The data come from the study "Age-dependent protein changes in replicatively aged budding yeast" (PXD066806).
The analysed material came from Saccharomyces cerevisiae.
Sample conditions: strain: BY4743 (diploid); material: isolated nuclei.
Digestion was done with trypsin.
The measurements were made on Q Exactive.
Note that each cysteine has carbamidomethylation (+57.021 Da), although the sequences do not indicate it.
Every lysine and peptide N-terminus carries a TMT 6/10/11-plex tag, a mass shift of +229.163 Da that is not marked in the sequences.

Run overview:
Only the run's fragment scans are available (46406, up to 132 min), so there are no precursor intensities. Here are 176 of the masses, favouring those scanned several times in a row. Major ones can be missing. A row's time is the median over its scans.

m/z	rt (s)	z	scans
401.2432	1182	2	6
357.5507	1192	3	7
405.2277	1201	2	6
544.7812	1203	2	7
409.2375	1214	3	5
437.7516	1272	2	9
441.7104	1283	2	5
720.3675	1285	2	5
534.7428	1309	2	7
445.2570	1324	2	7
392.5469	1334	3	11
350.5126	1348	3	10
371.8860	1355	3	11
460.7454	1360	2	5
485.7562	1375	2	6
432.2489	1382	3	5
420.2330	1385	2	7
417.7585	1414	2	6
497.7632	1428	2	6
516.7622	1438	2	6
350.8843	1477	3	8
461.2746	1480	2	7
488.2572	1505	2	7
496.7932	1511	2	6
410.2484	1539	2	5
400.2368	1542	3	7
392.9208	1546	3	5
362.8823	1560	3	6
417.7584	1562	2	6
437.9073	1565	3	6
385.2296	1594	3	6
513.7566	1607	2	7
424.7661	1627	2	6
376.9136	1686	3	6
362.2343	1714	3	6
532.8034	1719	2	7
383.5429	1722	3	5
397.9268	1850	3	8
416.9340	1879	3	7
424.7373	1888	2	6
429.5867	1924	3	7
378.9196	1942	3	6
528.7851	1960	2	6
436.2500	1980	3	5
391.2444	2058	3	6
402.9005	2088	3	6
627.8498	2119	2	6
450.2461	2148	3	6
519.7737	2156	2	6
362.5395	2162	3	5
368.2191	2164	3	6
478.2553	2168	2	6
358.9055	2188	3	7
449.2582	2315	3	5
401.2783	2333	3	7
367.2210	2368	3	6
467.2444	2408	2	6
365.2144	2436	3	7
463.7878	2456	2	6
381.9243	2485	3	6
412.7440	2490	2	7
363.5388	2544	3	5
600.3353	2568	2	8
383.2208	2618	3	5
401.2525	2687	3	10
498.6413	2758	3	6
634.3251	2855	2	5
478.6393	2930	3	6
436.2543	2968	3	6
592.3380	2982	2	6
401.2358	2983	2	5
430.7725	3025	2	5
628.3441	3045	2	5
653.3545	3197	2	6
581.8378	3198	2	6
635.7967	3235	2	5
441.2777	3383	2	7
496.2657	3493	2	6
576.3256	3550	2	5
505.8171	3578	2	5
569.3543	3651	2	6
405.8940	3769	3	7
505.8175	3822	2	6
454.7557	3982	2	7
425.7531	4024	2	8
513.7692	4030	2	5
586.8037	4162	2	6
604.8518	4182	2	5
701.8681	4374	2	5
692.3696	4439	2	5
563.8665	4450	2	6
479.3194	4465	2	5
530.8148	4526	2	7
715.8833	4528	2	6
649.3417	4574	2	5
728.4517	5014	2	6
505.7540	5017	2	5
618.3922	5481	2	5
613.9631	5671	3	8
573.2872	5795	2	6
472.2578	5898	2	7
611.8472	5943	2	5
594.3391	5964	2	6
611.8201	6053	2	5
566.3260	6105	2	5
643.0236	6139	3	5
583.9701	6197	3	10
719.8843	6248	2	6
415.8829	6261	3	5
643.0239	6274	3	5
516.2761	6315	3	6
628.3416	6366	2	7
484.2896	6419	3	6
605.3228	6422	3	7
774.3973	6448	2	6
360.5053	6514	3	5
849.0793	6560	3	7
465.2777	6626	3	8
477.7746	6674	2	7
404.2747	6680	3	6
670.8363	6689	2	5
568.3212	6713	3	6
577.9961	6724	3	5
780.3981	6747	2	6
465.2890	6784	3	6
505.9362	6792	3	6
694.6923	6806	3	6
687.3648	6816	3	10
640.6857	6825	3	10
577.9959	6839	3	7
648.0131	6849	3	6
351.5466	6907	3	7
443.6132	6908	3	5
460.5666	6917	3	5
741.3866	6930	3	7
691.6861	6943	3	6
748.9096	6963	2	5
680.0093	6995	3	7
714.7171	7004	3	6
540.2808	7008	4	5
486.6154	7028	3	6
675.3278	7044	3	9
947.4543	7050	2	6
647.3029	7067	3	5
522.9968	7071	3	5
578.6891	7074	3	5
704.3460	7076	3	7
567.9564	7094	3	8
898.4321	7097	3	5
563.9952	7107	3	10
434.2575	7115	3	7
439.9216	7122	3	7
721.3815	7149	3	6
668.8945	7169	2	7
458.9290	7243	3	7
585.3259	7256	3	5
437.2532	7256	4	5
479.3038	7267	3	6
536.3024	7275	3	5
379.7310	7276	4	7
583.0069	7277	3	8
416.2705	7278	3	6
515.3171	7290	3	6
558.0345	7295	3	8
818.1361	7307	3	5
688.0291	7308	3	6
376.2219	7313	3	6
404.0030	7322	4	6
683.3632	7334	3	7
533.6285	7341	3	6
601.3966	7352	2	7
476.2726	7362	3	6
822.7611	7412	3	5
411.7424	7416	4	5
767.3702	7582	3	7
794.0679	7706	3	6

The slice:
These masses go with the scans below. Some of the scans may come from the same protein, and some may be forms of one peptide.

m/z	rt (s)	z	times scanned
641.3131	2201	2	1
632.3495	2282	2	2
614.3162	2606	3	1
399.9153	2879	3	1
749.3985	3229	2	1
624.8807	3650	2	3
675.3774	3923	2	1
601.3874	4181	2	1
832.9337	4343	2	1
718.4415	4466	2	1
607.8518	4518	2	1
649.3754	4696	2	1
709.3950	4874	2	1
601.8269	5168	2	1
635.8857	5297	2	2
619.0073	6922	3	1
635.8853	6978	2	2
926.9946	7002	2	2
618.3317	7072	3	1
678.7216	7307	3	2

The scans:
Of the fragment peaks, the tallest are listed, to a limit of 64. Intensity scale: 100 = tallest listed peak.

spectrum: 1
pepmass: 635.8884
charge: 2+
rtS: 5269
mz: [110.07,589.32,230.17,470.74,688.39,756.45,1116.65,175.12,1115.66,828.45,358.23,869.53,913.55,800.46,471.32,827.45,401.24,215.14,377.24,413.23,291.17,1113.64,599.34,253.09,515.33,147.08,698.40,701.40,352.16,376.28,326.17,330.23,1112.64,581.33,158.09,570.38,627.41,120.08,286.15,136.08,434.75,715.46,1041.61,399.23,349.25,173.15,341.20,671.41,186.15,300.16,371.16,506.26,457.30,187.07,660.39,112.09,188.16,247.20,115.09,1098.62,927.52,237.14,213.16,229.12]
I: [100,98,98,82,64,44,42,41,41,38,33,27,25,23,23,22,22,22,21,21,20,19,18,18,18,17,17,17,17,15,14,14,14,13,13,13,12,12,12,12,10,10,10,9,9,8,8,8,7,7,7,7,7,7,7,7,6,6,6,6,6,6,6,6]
Candidate peptides:
- QLVGELVGAR - confident, 99%
Peaks accounted for: {"y1": 175.12, "y5": 515.33, "y7": 701.40, "y8": 800.46, "y9": 913.55, "b1": 358.23, "b2": 471.32, "b3": 570.38, "b4": 627.41, "b5": 756.45, "b6": 869.53, "y1-NH3": 158.09, "y3-NH3": 286.15, "a1": 330.23, "internal GEL": 300.16, "internal LVGE": 399.23, "imm. R-NH3": 112.09, "cleaved tag": 230.17}

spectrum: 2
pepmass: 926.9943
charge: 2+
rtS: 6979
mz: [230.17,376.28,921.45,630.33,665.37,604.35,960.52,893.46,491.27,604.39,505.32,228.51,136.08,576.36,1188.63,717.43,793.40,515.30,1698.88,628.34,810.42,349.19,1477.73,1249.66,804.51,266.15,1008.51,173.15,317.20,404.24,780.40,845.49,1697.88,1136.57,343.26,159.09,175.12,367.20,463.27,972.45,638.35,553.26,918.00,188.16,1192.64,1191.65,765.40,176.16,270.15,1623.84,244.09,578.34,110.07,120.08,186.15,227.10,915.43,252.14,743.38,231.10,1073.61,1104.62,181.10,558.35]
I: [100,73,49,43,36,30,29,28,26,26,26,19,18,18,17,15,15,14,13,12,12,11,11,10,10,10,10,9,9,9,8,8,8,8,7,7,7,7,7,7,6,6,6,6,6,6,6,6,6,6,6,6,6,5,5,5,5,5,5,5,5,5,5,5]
Candidate peptides:
- SSSLIQDLDSSDK - confident, 99%
Peaks accounted for: {"y1": 376.28, "y3": 578.34, "y4": 665.37, "y5": 780.40, "y7": 1008.51, "y8": 1136.57, "y9": 1249.66, "b1": 317.20, "b2": 404.24, "b3": 491.27, "b4": 604.35, "b5": 717.43, "b6": 845.49, "b7": 960.52, "b8": 1073.61, "b9": 1188.63, "b12": 1477.73, "a3": 463.27, "a4": 576.36, "precursor-H2O²⁺": 918.00, "cleaved tag": 230.17}

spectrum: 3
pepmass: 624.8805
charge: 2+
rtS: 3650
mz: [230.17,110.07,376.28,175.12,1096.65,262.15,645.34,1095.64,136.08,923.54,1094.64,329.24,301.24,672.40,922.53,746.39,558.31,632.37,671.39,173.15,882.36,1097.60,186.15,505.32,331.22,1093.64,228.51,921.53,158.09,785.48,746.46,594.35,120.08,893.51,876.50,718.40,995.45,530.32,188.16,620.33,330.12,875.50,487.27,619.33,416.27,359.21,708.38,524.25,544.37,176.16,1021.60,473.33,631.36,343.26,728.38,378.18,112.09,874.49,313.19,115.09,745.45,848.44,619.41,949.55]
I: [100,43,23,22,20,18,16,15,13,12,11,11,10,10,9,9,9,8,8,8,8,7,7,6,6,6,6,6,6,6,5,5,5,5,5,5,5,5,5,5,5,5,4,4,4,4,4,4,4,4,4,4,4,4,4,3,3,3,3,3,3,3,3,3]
Candidate peptides:
- VSSQLEK - fairly confident, 90%
Peaks accounted for: {"y1": 376.28, "y2": 505.32, "y4": 746.46, "b1": 329.24, "b2": 416.27, "b4": 631.36, "a1": 301.24, "cleaved tag": 230.17}

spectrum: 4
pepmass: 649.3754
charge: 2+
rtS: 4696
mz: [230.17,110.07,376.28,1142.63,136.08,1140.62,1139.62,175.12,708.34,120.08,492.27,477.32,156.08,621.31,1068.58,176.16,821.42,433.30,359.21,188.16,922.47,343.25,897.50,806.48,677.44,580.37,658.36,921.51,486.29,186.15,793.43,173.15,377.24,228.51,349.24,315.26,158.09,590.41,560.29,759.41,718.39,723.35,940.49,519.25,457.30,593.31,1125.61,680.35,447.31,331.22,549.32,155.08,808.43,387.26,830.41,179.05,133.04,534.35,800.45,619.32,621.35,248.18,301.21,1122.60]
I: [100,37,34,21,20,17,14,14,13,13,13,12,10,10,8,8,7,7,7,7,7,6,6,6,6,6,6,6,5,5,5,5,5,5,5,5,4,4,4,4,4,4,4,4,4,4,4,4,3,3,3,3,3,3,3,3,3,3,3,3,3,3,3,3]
Candidate peptides:
- FDESITK - fairly confident, 90%
Peaks accounted for: {"y1": 376.28, "y2": 477.32, "y3": 590.41, "y4": 677.44, "y5": 806.48, "y6": 921.51, "b1": 377.24, "b2": 492.27, "b3": 621.31, "b4": 708.34, "b5": 821.42, "b6": 922.47, "a1": 349.24, "a3": 593.31, "a4": 680.35, "a5": 793.43, "imm. F": 120.08, "cleaved tag": 230.17}

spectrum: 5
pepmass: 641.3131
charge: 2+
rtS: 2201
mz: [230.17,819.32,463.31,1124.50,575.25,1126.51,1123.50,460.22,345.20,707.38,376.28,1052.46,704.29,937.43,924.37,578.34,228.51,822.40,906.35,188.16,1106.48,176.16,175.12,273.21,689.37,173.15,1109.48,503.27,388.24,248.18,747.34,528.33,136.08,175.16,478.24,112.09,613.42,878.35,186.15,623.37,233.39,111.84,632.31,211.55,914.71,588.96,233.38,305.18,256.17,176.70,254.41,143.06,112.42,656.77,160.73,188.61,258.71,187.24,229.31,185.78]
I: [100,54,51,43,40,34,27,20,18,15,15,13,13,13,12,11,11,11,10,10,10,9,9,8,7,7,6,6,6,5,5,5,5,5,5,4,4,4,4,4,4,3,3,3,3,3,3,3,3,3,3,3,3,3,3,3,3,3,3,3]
Candidate peptides:
- DDDEDSK - confident, 99%
Peaks accounted for: {"y1": 376.28, "y2": 463.31, "y3": 578.34, "y4": 707.38, "y5": 822.40, "y6": 937.43, "b1": 345.20, "b2": 460.22, "b3": 575.25, "b4": 704.29, "b5": 819.32, "b6": 906.35, "y4-H2O": 689.37, "a6": 878.35, "precursor-H2O²⁺": 632.31, "cleaved tag": 230.17}

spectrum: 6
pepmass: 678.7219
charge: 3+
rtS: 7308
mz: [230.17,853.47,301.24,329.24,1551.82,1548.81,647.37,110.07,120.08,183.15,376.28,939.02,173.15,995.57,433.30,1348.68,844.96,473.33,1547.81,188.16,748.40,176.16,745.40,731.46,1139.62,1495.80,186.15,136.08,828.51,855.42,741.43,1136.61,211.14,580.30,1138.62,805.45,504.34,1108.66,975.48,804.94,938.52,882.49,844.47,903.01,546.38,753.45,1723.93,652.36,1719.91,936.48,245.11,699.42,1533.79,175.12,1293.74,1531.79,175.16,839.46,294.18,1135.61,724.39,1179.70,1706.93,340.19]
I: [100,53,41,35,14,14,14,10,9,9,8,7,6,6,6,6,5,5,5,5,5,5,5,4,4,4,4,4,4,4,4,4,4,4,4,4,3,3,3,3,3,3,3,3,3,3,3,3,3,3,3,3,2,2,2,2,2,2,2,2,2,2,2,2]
Candidate peptides:
- VIPIFPHYPLIPNER - tentative, 40%
- anything else - tentative, 60%
Peaks accounted for: {"y1": 175.12, "y6": 741.43, "y9": 1138.62, "y12": 1495.80, "y12²⁺": 748.40, "y14²⁺": 853.47, "b1": 329.24, "b9": 1293.74, "b9²⁺": 647.37, "y6-NH3": 724.39, "y14-H2O²⁺": 844.47, "y14-NH3²⁺": 844.96, "a1": 301.24, "imm. H": 110.07, "imm. F": 120.08, "imm. Y": 136.08, "cleaved tag": 230.17, "y9 iso1": 1139.62}

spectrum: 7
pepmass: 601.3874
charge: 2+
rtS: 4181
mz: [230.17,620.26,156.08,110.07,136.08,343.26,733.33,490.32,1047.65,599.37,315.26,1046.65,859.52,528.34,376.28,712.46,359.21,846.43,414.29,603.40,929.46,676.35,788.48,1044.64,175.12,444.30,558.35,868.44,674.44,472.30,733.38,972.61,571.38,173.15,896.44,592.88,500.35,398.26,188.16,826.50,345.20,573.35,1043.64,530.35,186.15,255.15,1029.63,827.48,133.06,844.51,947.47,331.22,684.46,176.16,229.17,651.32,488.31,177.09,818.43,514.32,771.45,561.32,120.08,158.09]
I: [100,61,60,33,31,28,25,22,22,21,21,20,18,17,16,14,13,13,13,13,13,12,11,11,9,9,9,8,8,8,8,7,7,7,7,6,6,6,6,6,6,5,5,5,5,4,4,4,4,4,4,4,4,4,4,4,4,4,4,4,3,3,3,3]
Candidate peptides:
- LANAINK - confident, 99%
Peaks accounted for: {"y1": 376.28, "y2": 490.32, "y3": 603.40, "y4": 674.44, "y5": 788.48, "y6": 859.52, "b1": 343.26, "b2": 414.29, "b3": 528.34, "b4": 599.37, "b5": 712.46, "b6": 826.50, "y5-NH3": 771.45, "a1": 315.26, "a4": 571.38, "a5": 684.46, "precursor-NH3²⁺": 592.88, "cleaved tag": 230.17}

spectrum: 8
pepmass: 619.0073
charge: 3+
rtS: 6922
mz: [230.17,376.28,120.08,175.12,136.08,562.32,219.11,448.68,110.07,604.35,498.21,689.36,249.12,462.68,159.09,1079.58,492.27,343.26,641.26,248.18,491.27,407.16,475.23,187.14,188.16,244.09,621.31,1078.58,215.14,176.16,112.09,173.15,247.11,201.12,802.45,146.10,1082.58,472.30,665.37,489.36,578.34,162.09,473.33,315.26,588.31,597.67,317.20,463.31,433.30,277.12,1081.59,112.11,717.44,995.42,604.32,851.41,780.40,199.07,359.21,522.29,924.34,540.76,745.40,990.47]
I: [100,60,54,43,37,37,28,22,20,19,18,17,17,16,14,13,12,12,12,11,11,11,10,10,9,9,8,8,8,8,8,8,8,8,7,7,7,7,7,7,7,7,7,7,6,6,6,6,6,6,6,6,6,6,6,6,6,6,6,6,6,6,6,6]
Candidate peptides:
- SSSLIQDLDSSDK isolated at M+2 - fairly confident, 90%
Peaks accounted for: {"y1": 376.28, "y3": 578.34, "y4": 665.37, "y5": 780.40, "b1": 317.20, "b3": 491.27, "b4": 604.35, "b5": 717.44, "cleaved tag": 230.17}

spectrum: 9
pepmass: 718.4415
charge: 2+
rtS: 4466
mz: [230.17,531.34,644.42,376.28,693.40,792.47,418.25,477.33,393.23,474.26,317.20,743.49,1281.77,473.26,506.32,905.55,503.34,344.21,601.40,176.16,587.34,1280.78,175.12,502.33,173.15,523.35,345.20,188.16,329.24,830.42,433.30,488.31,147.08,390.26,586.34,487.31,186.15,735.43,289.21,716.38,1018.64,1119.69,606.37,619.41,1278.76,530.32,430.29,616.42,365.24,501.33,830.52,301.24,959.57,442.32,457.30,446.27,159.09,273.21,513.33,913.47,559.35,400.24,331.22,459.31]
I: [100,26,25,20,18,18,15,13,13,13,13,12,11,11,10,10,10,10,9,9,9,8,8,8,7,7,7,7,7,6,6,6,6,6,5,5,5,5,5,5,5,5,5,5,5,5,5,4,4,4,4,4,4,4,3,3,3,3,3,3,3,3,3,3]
Candidate peptides:
- STLIVSETK - confident, 99%
Peaks accounted for: {"y1": 376.28, "y2": 477.33, "y3": 606.37, "y4": 693.40, "y5": 792.47, "y6": 905.55, "y7": 1018.64, "y8": 1119.69, "b1": 317.20, "b2": 418.25, "b3": 531.34, "b4": 644.42, "b5": 743.49, "b6": 830.52, "b7": 959.57, "y2-H2O": 459.31, "b2-H2O": 400.24, "b3-H2O": 513.33, "a1": 289.21, "a2": 390.26, "a3": 503.34, "a4": 616.42, "cleaved tag": 230.17}

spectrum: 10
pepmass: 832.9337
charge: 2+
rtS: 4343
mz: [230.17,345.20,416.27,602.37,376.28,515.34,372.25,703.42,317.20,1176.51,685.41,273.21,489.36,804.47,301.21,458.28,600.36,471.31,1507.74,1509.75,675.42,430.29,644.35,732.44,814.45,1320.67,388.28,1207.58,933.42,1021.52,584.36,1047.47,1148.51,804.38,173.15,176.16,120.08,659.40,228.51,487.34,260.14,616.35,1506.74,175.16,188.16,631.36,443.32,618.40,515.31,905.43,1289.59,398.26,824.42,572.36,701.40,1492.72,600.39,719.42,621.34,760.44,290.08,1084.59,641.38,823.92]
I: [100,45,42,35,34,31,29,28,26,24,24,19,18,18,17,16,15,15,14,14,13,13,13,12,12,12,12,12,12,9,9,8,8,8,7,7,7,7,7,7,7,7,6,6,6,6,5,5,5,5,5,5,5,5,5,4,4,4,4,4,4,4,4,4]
Candidate peptides:
- DIGECENEIK - confident, 99%
Peaks accounted for: {"y1": 376.28, "y2": 489.36, "y3": 618.40, "y4": 732.44, "y6": 1021.52, "y8": 1207.58, "y9": 1320.67, "b1": 345.20, "b2": 458.28, "b3": 515.31, "b4": 644.35, "b5": 804.38, "b6": 933.42, "b7": 1047.47, "b8": 1176.51, "b9": 1289.59, "y3-H2O": 600.39, "a1": 317.20, "a2": 430.29, "a4": 616.35, "a6": 905.43, "a8": 1148.51, "precursor-H2O²⁺": 823.92, "precursor-NH3²⁺": 824.42, "cleaved tag": 230.17}

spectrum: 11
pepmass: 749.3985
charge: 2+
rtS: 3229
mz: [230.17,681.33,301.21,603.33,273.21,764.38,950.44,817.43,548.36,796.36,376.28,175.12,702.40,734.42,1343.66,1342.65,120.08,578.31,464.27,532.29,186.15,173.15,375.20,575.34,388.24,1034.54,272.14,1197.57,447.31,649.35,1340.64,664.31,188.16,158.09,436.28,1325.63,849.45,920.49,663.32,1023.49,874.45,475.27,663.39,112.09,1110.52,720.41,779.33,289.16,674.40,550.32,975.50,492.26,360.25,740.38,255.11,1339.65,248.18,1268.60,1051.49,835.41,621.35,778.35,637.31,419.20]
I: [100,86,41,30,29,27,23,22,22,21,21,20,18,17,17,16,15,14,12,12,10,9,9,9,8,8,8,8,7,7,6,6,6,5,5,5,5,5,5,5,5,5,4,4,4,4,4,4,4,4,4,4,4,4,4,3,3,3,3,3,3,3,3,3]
Candidate peptides:
- AYNADADTAK - confident, 99%
Peaks accounted for: {"y1": 376.28, "y2": 447.31, "y3": 548.36, "y4": 663.39, "y5": 734.42, "y6": 849.45, "y7": 920.49, "y8": 1034.54, "b1": 301.21, "b2": 464.27, "b3": 578.31, "b4": 649.35, "b5": 764.38, "b6": 835.41, "b7": 950.44, "b8": 1051.49, "a1": 273.21, "a2": 436.28, "a3": 550.32, "a4": 621.35, "cleaved tag": 230.17}

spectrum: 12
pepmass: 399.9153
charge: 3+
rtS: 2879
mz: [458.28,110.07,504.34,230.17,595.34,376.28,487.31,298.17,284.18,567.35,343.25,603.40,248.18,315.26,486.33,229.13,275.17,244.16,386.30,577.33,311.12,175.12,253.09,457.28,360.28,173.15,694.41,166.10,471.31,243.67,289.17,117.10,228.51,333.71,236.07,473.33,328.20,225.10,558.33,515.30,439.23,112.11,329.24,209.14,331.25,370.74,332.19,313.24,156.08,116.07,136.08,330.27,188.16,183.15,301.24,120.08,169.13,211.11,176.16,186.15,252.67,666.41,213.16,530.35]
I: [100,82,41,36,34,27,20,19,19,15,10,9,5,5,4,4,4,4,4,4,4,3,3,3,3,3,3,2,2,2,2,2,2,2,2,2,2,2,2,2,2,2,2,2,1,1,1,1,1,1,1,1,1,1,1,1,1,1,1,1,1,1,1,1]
Candidate peptides: unknown

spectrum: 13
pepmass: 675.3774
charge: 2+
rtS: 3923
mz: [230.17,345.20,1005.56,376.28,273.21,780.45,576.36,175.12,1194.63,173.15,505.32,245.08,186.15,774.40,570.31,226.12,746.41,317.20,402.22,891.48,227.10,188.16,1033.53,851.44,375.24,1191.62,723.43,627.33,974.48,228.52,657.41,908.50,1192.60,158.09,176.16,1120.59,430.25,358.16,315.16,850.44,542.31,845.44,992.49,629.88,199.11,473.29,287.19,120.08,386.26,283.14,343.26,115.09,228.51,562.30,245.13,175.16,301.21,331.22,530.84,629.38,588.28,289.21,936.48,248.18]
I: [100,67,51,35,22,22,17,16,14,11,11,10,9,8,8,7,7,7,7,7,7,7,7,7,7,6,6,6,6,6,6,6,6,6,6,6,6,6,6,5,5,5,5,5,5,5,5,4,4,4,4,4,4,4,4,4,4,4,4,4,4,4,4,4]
Candidate peptides:
- DPQGFAEK - confident, 99%
Peaks accounted for: {"y1": 376.28, "y2": 505.32, "y3": 576.36, "y4": 723.43, "y5": 780.45, "y6": 908.50, "y7": 1005.56, "b1": 345.20, "b3": 570.31, "b4": 627.33, "b5": 774.40, "b6": 845.44, "b7": 974.48, "y6-NH3": 891.48, "a1": 317.20, "a3": 542.31, "a5": 746.41, "internal PQ": 226.12, "internal PQG": 283.14, "imm. F": 120.08, "cleaved tag": 230.17}

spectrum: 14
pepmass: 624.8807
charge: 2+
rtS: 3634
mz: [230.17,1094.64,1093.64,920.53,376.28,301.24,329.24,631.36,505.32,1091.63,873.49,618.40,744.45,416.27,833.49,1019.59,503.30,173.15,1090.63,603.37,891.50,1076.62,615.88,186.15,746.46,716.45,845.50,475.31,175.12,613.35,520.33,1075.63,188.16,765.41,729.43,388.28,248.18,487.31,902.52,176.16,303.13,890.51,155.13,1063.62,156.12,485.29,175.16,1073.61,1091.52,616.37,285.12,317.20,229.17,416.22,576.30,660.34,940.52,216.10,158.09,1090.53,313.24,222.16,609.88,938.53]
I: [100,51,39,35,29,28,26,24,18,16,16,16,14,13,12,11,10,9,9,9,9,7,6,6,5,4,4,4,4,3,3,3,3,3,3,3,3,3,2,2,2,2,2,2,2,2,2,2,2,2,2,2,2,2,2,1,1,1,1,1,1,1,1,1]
The same precursor as scan 3 and at about the same time. Recurring here: that scan's b1, b2, b4, y1, y2 and y4.
Candidate peptides:
- VSSQLEK - confident, 99%
Peaks accounted for: {"y1": 376.28, "y2": 505.32, "y3": 618.40, "y4": 746.46, "y5": 833.49, "y6": 920.53, "b1": 329.24, "b2": 416.27, "b3": 503.30, "b4": 631.36, "b5": 744.45, "b6": 873.49, "y2-H2O": 487.31, "y4-NH3": 729.43, "y6-H2O": 902.52, "b3-H2O": 485.29, "b4-H2O": 613.35, "a1": 301.24, "a2": 388.28, "a3": 475.31, "a4": 603.37, "a5": 716.45, "a6": 845.50, "precursor-H2O²⁺": 615.88, "precursor-NH3²⁺": 616.37, "internal SQ": 216.10, "internal SSQ-H2O": 285.12, "internal SSQ": 303.13, "internal SSQL": 416.22, "cleaved tag": 230.17}

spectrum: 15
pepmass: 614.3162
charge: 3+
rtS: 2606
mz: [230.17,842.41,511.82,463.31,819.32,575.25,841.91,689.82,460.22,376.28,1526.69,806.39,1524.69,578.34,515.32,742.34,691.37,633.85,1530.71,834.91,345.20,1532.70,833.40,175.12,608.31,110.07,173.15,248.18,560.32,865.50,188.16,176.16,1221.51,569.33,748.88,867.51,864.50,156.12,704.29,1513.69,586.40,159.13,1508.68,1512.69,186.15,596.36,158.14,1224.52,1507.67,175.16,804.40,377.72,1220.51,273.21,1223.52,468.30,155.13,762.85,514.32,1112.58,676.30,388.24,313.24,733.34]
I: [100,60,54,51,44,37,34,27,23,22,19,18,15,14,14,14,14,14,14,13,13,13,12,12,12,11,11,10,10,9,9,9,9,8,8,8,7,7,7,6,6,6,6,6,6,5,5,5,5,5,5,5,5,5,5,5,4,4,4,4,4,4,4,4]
Against scan 5, the neutral mass is about 559.32 Da heavier. The peaks in common include that scan's b1, b2, b3, b4, b5, y1, y2 and y3.
Candidate peptides:
- DDDEDSKDSK - confident, 99%
Peaks accounted for: {"y1": 376.28, "y2": 463.31, "y3": 578.34, "y4²⁺": 468.30, "y5²⁺": 511.82, "y6²⁺": 569.33, "y7²⁺": 633.85, "y8²⁺": 691.37, "y9²⁺": 748.88, "b1": 345.20, "b2": 460.22, "b3": 575.25, "b4": 704.29, "b5": 819.32, "b8²⁺": 689.82, "b9²⁺": 733.34, "y3-H2O": 560.32, "a4": 676.30, "precursor-H2O³⁺": 608.31, "cleaved tag": 230.17}

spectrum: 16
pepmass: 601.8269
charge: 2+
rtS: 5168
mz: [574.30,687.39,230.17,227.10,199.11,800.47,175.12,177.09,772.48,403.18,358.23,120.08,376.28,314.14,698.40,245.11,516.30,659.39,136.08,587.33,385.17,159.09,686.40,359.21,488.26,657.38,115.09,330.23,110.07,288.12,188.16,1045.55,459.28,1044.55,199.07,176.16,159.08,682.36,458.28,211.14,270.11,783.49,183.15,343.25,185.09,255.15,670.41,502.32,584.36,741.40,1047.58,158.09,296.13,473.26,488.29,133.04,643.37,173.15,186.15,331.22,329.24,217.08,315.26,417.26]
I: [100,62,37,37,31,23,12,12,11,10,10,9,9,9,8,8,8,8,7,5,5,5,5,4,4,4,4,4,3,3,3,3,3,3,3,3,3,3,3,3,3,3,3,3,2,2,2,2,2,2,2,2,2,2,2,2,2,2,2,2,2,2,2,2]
Candidate peptides:
- QTDLLPESA - confident, 98%
Peaks accounted for: {"y2": 177.09, "y4": 403.18, "b1": 358.23, "b2": 459.28, "b3": 574.30, "b4": 687.39, "b5": 800.47, "y2-H2O": 159.08, "y3-H2O": 288.12, "y4-H2O": 385.17, "a1": 330.23, "a4": 659.39, "a5": 772.48, "internal LP-CO": 183.15, "internal TD-H2O": 199.07, "internal PE-CO": 199.11, "internal LP": 211.14, "internal TD": 217.08, "internal PE": 227.10, "internal PES-H2O": 296.13, "internal PES": 314.14, "cleaved tag": 230.17}

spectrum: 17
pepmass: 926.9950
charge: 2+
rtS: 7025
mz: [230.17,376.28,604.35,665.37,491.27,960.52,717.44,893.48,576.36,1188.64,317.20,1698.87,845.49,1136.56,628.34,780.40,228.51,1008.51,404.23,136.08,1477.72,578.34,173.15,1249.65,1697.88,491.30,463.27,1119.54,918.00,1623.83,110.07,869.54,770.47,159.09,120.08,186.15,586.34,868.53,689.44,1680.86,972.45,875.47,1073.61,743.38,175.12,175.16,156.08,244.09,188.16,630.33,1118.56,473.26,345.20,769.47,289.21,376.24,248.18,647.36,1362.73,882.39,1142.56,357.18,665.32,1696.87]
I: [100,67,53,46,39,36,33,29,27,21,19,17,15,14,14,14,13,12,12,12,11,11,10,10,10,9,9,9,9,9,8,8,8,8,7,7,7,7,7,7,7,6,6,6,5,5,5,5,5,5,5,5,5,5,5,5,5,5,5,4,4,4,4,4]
The same precursor as scan 2. The peaks in common include that scan's b12, y1, y3, y4, y5, y7, y8 and y9.
Candidate peptides:
- SSSLIQDLDSSDK - confident, 99%
Peaks accounted for: {"y1": 376.28, "y2": 491.30, "y3": 578.34, "y4": 665.37, "y5": 780.40, "y6": 893.48, "y7": 1008.51, "y8": 1136.56, "y9": 1249.65, "y10": 1362.73, "b1": 317.20, "b2": 404.23, "b3": 491.27, "b4": 604.35, "b5": 717.44, "b6": 845.49, "b7": 960.52, "b8": 1073.61, "b9": 1188.64, "b12": 1477.72, "y4-H2O": 647.36, "y6-H2O": 875.47, "y8-H2O": 1118.56, "y8-NH3": 1119.54, "b3-H2O": 473.26, "b4-H2O": 586.34, "a1": 289.21, "a2": 376.24, "a3": 463.27, "a4": 576.36, "a5": 689.44, "precursor-H2O²⁺": 918.00, "internal QD": 244.09, "internal IQD": 357.18, "cleaved tag": 230.17}

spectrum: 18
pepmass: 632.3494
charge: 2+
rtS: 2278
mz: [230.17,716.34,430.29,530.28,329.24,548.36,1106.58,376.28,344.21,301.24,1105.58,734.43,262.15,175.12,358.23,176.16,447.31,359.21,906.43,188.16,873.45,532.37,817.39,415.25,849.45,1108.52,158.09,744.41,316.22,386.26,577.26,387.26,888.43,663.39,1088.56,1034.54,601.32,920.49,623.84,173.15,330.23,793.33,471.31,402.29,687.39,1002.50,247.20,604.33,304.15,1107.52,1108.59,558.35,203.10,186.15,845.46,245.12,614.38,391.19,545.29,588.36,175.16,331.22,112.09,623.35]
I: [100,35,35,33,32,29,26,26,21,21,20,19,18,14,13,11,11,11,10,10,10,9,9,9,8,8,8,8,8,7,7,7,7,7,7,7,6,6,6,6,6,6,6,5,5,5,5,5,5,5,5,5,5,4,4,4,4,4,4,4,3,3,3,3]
Compared with scan 11, the neutral mass is about 234.10 Da lighter. Shared peaks include that scan's y1, y2, y3, y4, y5, y6 and y7. Shifted by that mass: that scan's b3 to 344.21 (b1 here), b4 to 415.25 (b2 here), b5 to 530.28 (b3 here), b6 to 601.32 (b4 here), b7 to 716.34 (b5 here).
Candidate peptides:
- NADADTAK - confident, 99%
Peaks accounted for: {"y1": 376.28, "y2": 447.31, "y3": 548.36, "y4": 663.39, "y5": 734.43, "y6": 849.45, "y7": 920.49, "b1": 344.21, "b2": 415.25, "b3": 530.28, "b4": 601.32, "b5": 716.34, "b6": 817.39, "b7": 888.43, "y2-NH3": 430.29, "a1": 316.22, "a2": 387.26, "precursor-H2O²⁺": 623.35, "precursor-NH3²⁺": 623.84, "cleaved tag": 230.17}

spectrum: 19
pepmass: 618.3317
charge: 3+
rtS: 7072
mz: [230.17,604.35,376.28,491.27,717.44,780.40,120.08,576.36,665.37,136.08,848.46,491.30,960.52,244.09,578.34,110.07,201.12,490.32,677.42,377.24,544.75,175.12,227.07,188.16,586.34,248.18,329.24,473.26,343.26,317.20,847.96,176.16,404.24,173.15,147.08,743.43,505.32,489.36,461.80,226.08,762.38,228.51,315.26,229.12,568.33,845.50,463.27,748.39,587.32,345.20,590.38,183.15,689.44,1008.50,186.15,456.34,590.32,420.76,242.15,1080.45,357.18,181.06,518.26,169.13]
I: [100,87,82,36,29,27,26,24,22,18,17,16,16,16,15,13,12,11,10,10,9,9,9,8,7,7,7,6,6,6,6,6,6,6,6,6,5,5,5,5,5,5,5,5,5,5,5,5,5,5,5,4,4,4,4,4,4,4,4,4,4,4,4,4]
The same neutral mass as scan 2, in a different charge state, but 2 min later. Recurring here: that scan's b5, b6, b7, y1, y3, y4, y5 and y7.
Candidate peptides:
- SSSLIQDLDSSDK - confident, 99%
Peaks accounted for: {"y1": 376.28, "y2": 491.30, "y3": 578.34, "y4": 665.37, "y5": 780.40, "y7": 1008.50, "b1": 317.20, "b2": 404.24, "b3": 491.27, "b4": 604.35, "b5": 717.44, "b6": 845.50, "b7": 960.52, "y5-H2O": 762.38, "b3-H2O": 473.26, "b4-H2O": 586.34, "a3": 463.27, "a4": 576.36, "internal SL": 201.12, "internal DL": 229.12, "internal IQ": 242.15, "internal QD": 244.09, "internal IQD": 357.18, "cleaved tag": 230.17}

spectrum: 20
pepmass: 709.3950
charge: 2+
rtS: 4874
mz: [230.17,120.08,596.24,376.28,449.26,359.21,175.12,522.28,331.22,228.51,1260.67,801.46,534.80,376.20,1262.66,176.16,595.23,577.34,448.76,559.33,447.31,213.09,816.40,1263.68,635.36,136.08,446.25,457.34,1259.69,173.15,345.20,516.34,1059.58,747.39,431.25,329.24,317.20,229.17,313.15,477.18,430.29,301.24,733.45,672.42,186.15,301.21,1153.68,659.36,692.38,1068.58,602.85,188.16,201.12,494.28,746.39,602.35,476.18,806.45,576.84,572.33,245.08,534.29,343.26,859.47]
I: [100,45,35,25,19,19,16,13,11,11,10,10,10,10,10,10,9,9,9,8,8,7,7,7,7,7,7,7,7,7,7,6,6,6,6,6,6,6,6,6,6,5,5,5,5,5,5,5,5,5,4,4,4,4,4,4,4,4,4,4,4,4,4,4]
Candidate peptides:
- ESLIELSGGQR - fairly confident, 90%
Peaks accounted for: {"y1": 175.12, "y7": 746.39, "y8": 859.47, "y10": 1059.58, "b1": 359.21, "b2": 446.25, "b3": 559.33, "b4": 672.42, "b5": 801.46, "a1": 331.22, "cleaved tag": 230.17}

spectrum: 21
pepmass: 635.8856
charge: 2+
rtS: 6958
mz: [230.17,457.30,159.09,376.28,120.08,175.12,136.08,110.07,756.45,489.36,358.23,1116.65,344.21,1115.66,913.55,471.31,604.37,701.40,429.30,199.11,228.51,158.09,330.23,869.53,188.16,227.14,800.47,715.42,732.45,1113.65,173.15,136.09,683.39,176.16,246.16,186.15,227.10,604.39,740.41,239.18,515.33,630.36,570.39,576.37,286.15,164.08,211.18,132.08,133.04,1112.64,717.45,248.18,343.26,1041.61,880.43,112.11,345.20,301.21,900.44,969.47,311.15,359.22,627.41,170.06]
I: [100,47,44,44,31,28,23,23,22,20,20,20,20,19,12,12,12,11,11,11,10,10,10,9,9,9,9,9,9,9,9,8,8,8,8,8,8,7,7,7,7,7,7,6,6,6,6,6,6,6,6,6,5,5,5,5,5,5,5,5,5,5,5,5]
Same precursor as scan 1, but 28 min later. The peaks in common include that scan's b4, b5, b6, y1, y5, y7, y8 and y9.
Candidate peptides:
- QLVGELVGAR - confident, 99%
Peaks accounted for: {"y1": 175.12, "y2": 246.16, "y5": 515.33, "y7": 701.40, "y8": 800.47, "y9": 913.55, "b1": 358.23, "b2": 471.31, "b3": 570.39, "b4": 627.41, "b5": 756.45, "b6": 869.53, "y1-NH3": 158.09, "y3-NH3": 286.15, "a1": 330.23, "cleaved tag": 230.17}

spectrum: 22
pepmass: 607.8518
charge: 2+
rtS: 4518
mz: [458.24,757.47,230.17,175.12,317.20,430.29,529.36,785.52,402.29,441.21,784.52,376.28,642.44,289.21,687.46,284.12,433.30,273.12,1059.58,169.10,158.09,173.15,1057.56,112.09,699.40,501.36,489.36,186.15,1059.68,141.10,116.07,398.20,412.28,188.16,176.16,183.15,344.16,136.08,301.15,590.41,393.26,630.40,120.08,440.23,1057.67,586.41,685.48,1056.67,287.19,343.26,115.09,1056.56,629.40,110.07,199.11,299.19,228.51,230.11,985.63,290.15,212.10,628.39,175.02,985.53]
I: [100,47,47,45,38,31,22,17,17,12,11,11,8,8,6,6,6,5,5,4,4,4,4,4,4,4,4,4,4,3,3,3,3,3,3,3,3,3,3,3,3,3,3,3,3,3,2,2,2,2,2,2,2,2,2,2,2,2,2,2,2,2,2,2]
Candidate peptides:
- SIVLDPADR - confident, 99%
Peaks accounted for: {"y1": 175.12, "y2": 290.15, "y4": 458.24, "b1": 317.20, "b2": 430.29, "b3": 529.36, "b4": 642.44, "b5": 757.47, "y1-NH3": 158.09, "y2-NH3": 273.12, "y3-NH3": 344.16, "y4-H2O": 440.23, "y4-NH3": 441.21, "b2-H2O": 412.28, "a1": 289.21, "a2": 402.29, "a3": 501.36, "internal PA-CO": 141.10, "internal PA": 169.10, "internal DPA": 284.12, "imm. R-NH3": 112.09, "cleaved tag": 230.17}

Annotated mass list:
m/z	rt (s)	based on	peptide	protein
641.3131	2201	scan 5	DDDEDSK	NOP58
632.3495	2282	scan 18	NADADTAK	NOP58
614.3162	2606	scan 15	DDDEDSKDSK	NOP58
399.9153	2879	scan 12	unassigned	-
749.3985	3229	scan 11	AYNADADTAK	NOP58
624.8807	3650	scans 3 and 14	VSSQLEK	NOP58
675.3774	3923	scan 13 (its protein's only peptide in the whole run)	DPQGFAEK	SDA1 (rests on one peptide)
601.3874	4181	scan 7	LANAINK	NOP58
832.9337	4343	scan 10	DIGECENEIK	SMC2
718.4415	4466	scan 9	STLIVSETK	NOP58
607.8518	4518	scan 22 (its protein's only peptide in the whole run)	SIVLDPADR	IPI3 (rests on one peptide)
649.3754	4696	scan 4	FDESITK	SMC2
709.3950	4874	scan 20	ESLIELSGGQR	SMC2
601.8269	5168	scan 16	QTDLLPESA	HOM2
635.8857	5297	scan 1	QLVGELVGAR	NOP58
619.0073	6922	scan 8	SSSLIQDLDSSDK isolated at M+2	NOP58
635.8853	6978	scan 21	QLVGELVGAR	NOP58
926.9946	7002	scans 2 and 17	SSSLIQDLDSSDK	NOP58
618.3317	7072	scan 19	SSSLIQDLDSSDK	NOP58
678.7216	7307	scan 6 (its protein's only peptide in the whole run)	VIPIFPHYPLIPNER (only a guess)	RIT1, if the peptide is right (rests on one peptide)

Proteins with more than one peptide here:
- Scans 1, 2, 3, 5, 7, 8, 9, 11, 14, 15, 17, 18, 19 and 21: 9 peptides of Nucleolar protein 58 (NOP58, Q12499). These scans cover residues 25-37, 68-74, 85-100, 289-298, 426-435 and 462-471 of its 511 residues.
- Scans 4, 10 and 20: 3 peptides of Structural maintenance of chromosomes protein 2 (SMC2, P38989). These scans cover residues 614-620, 753-762 and 1079-1089 of its 1170 residues.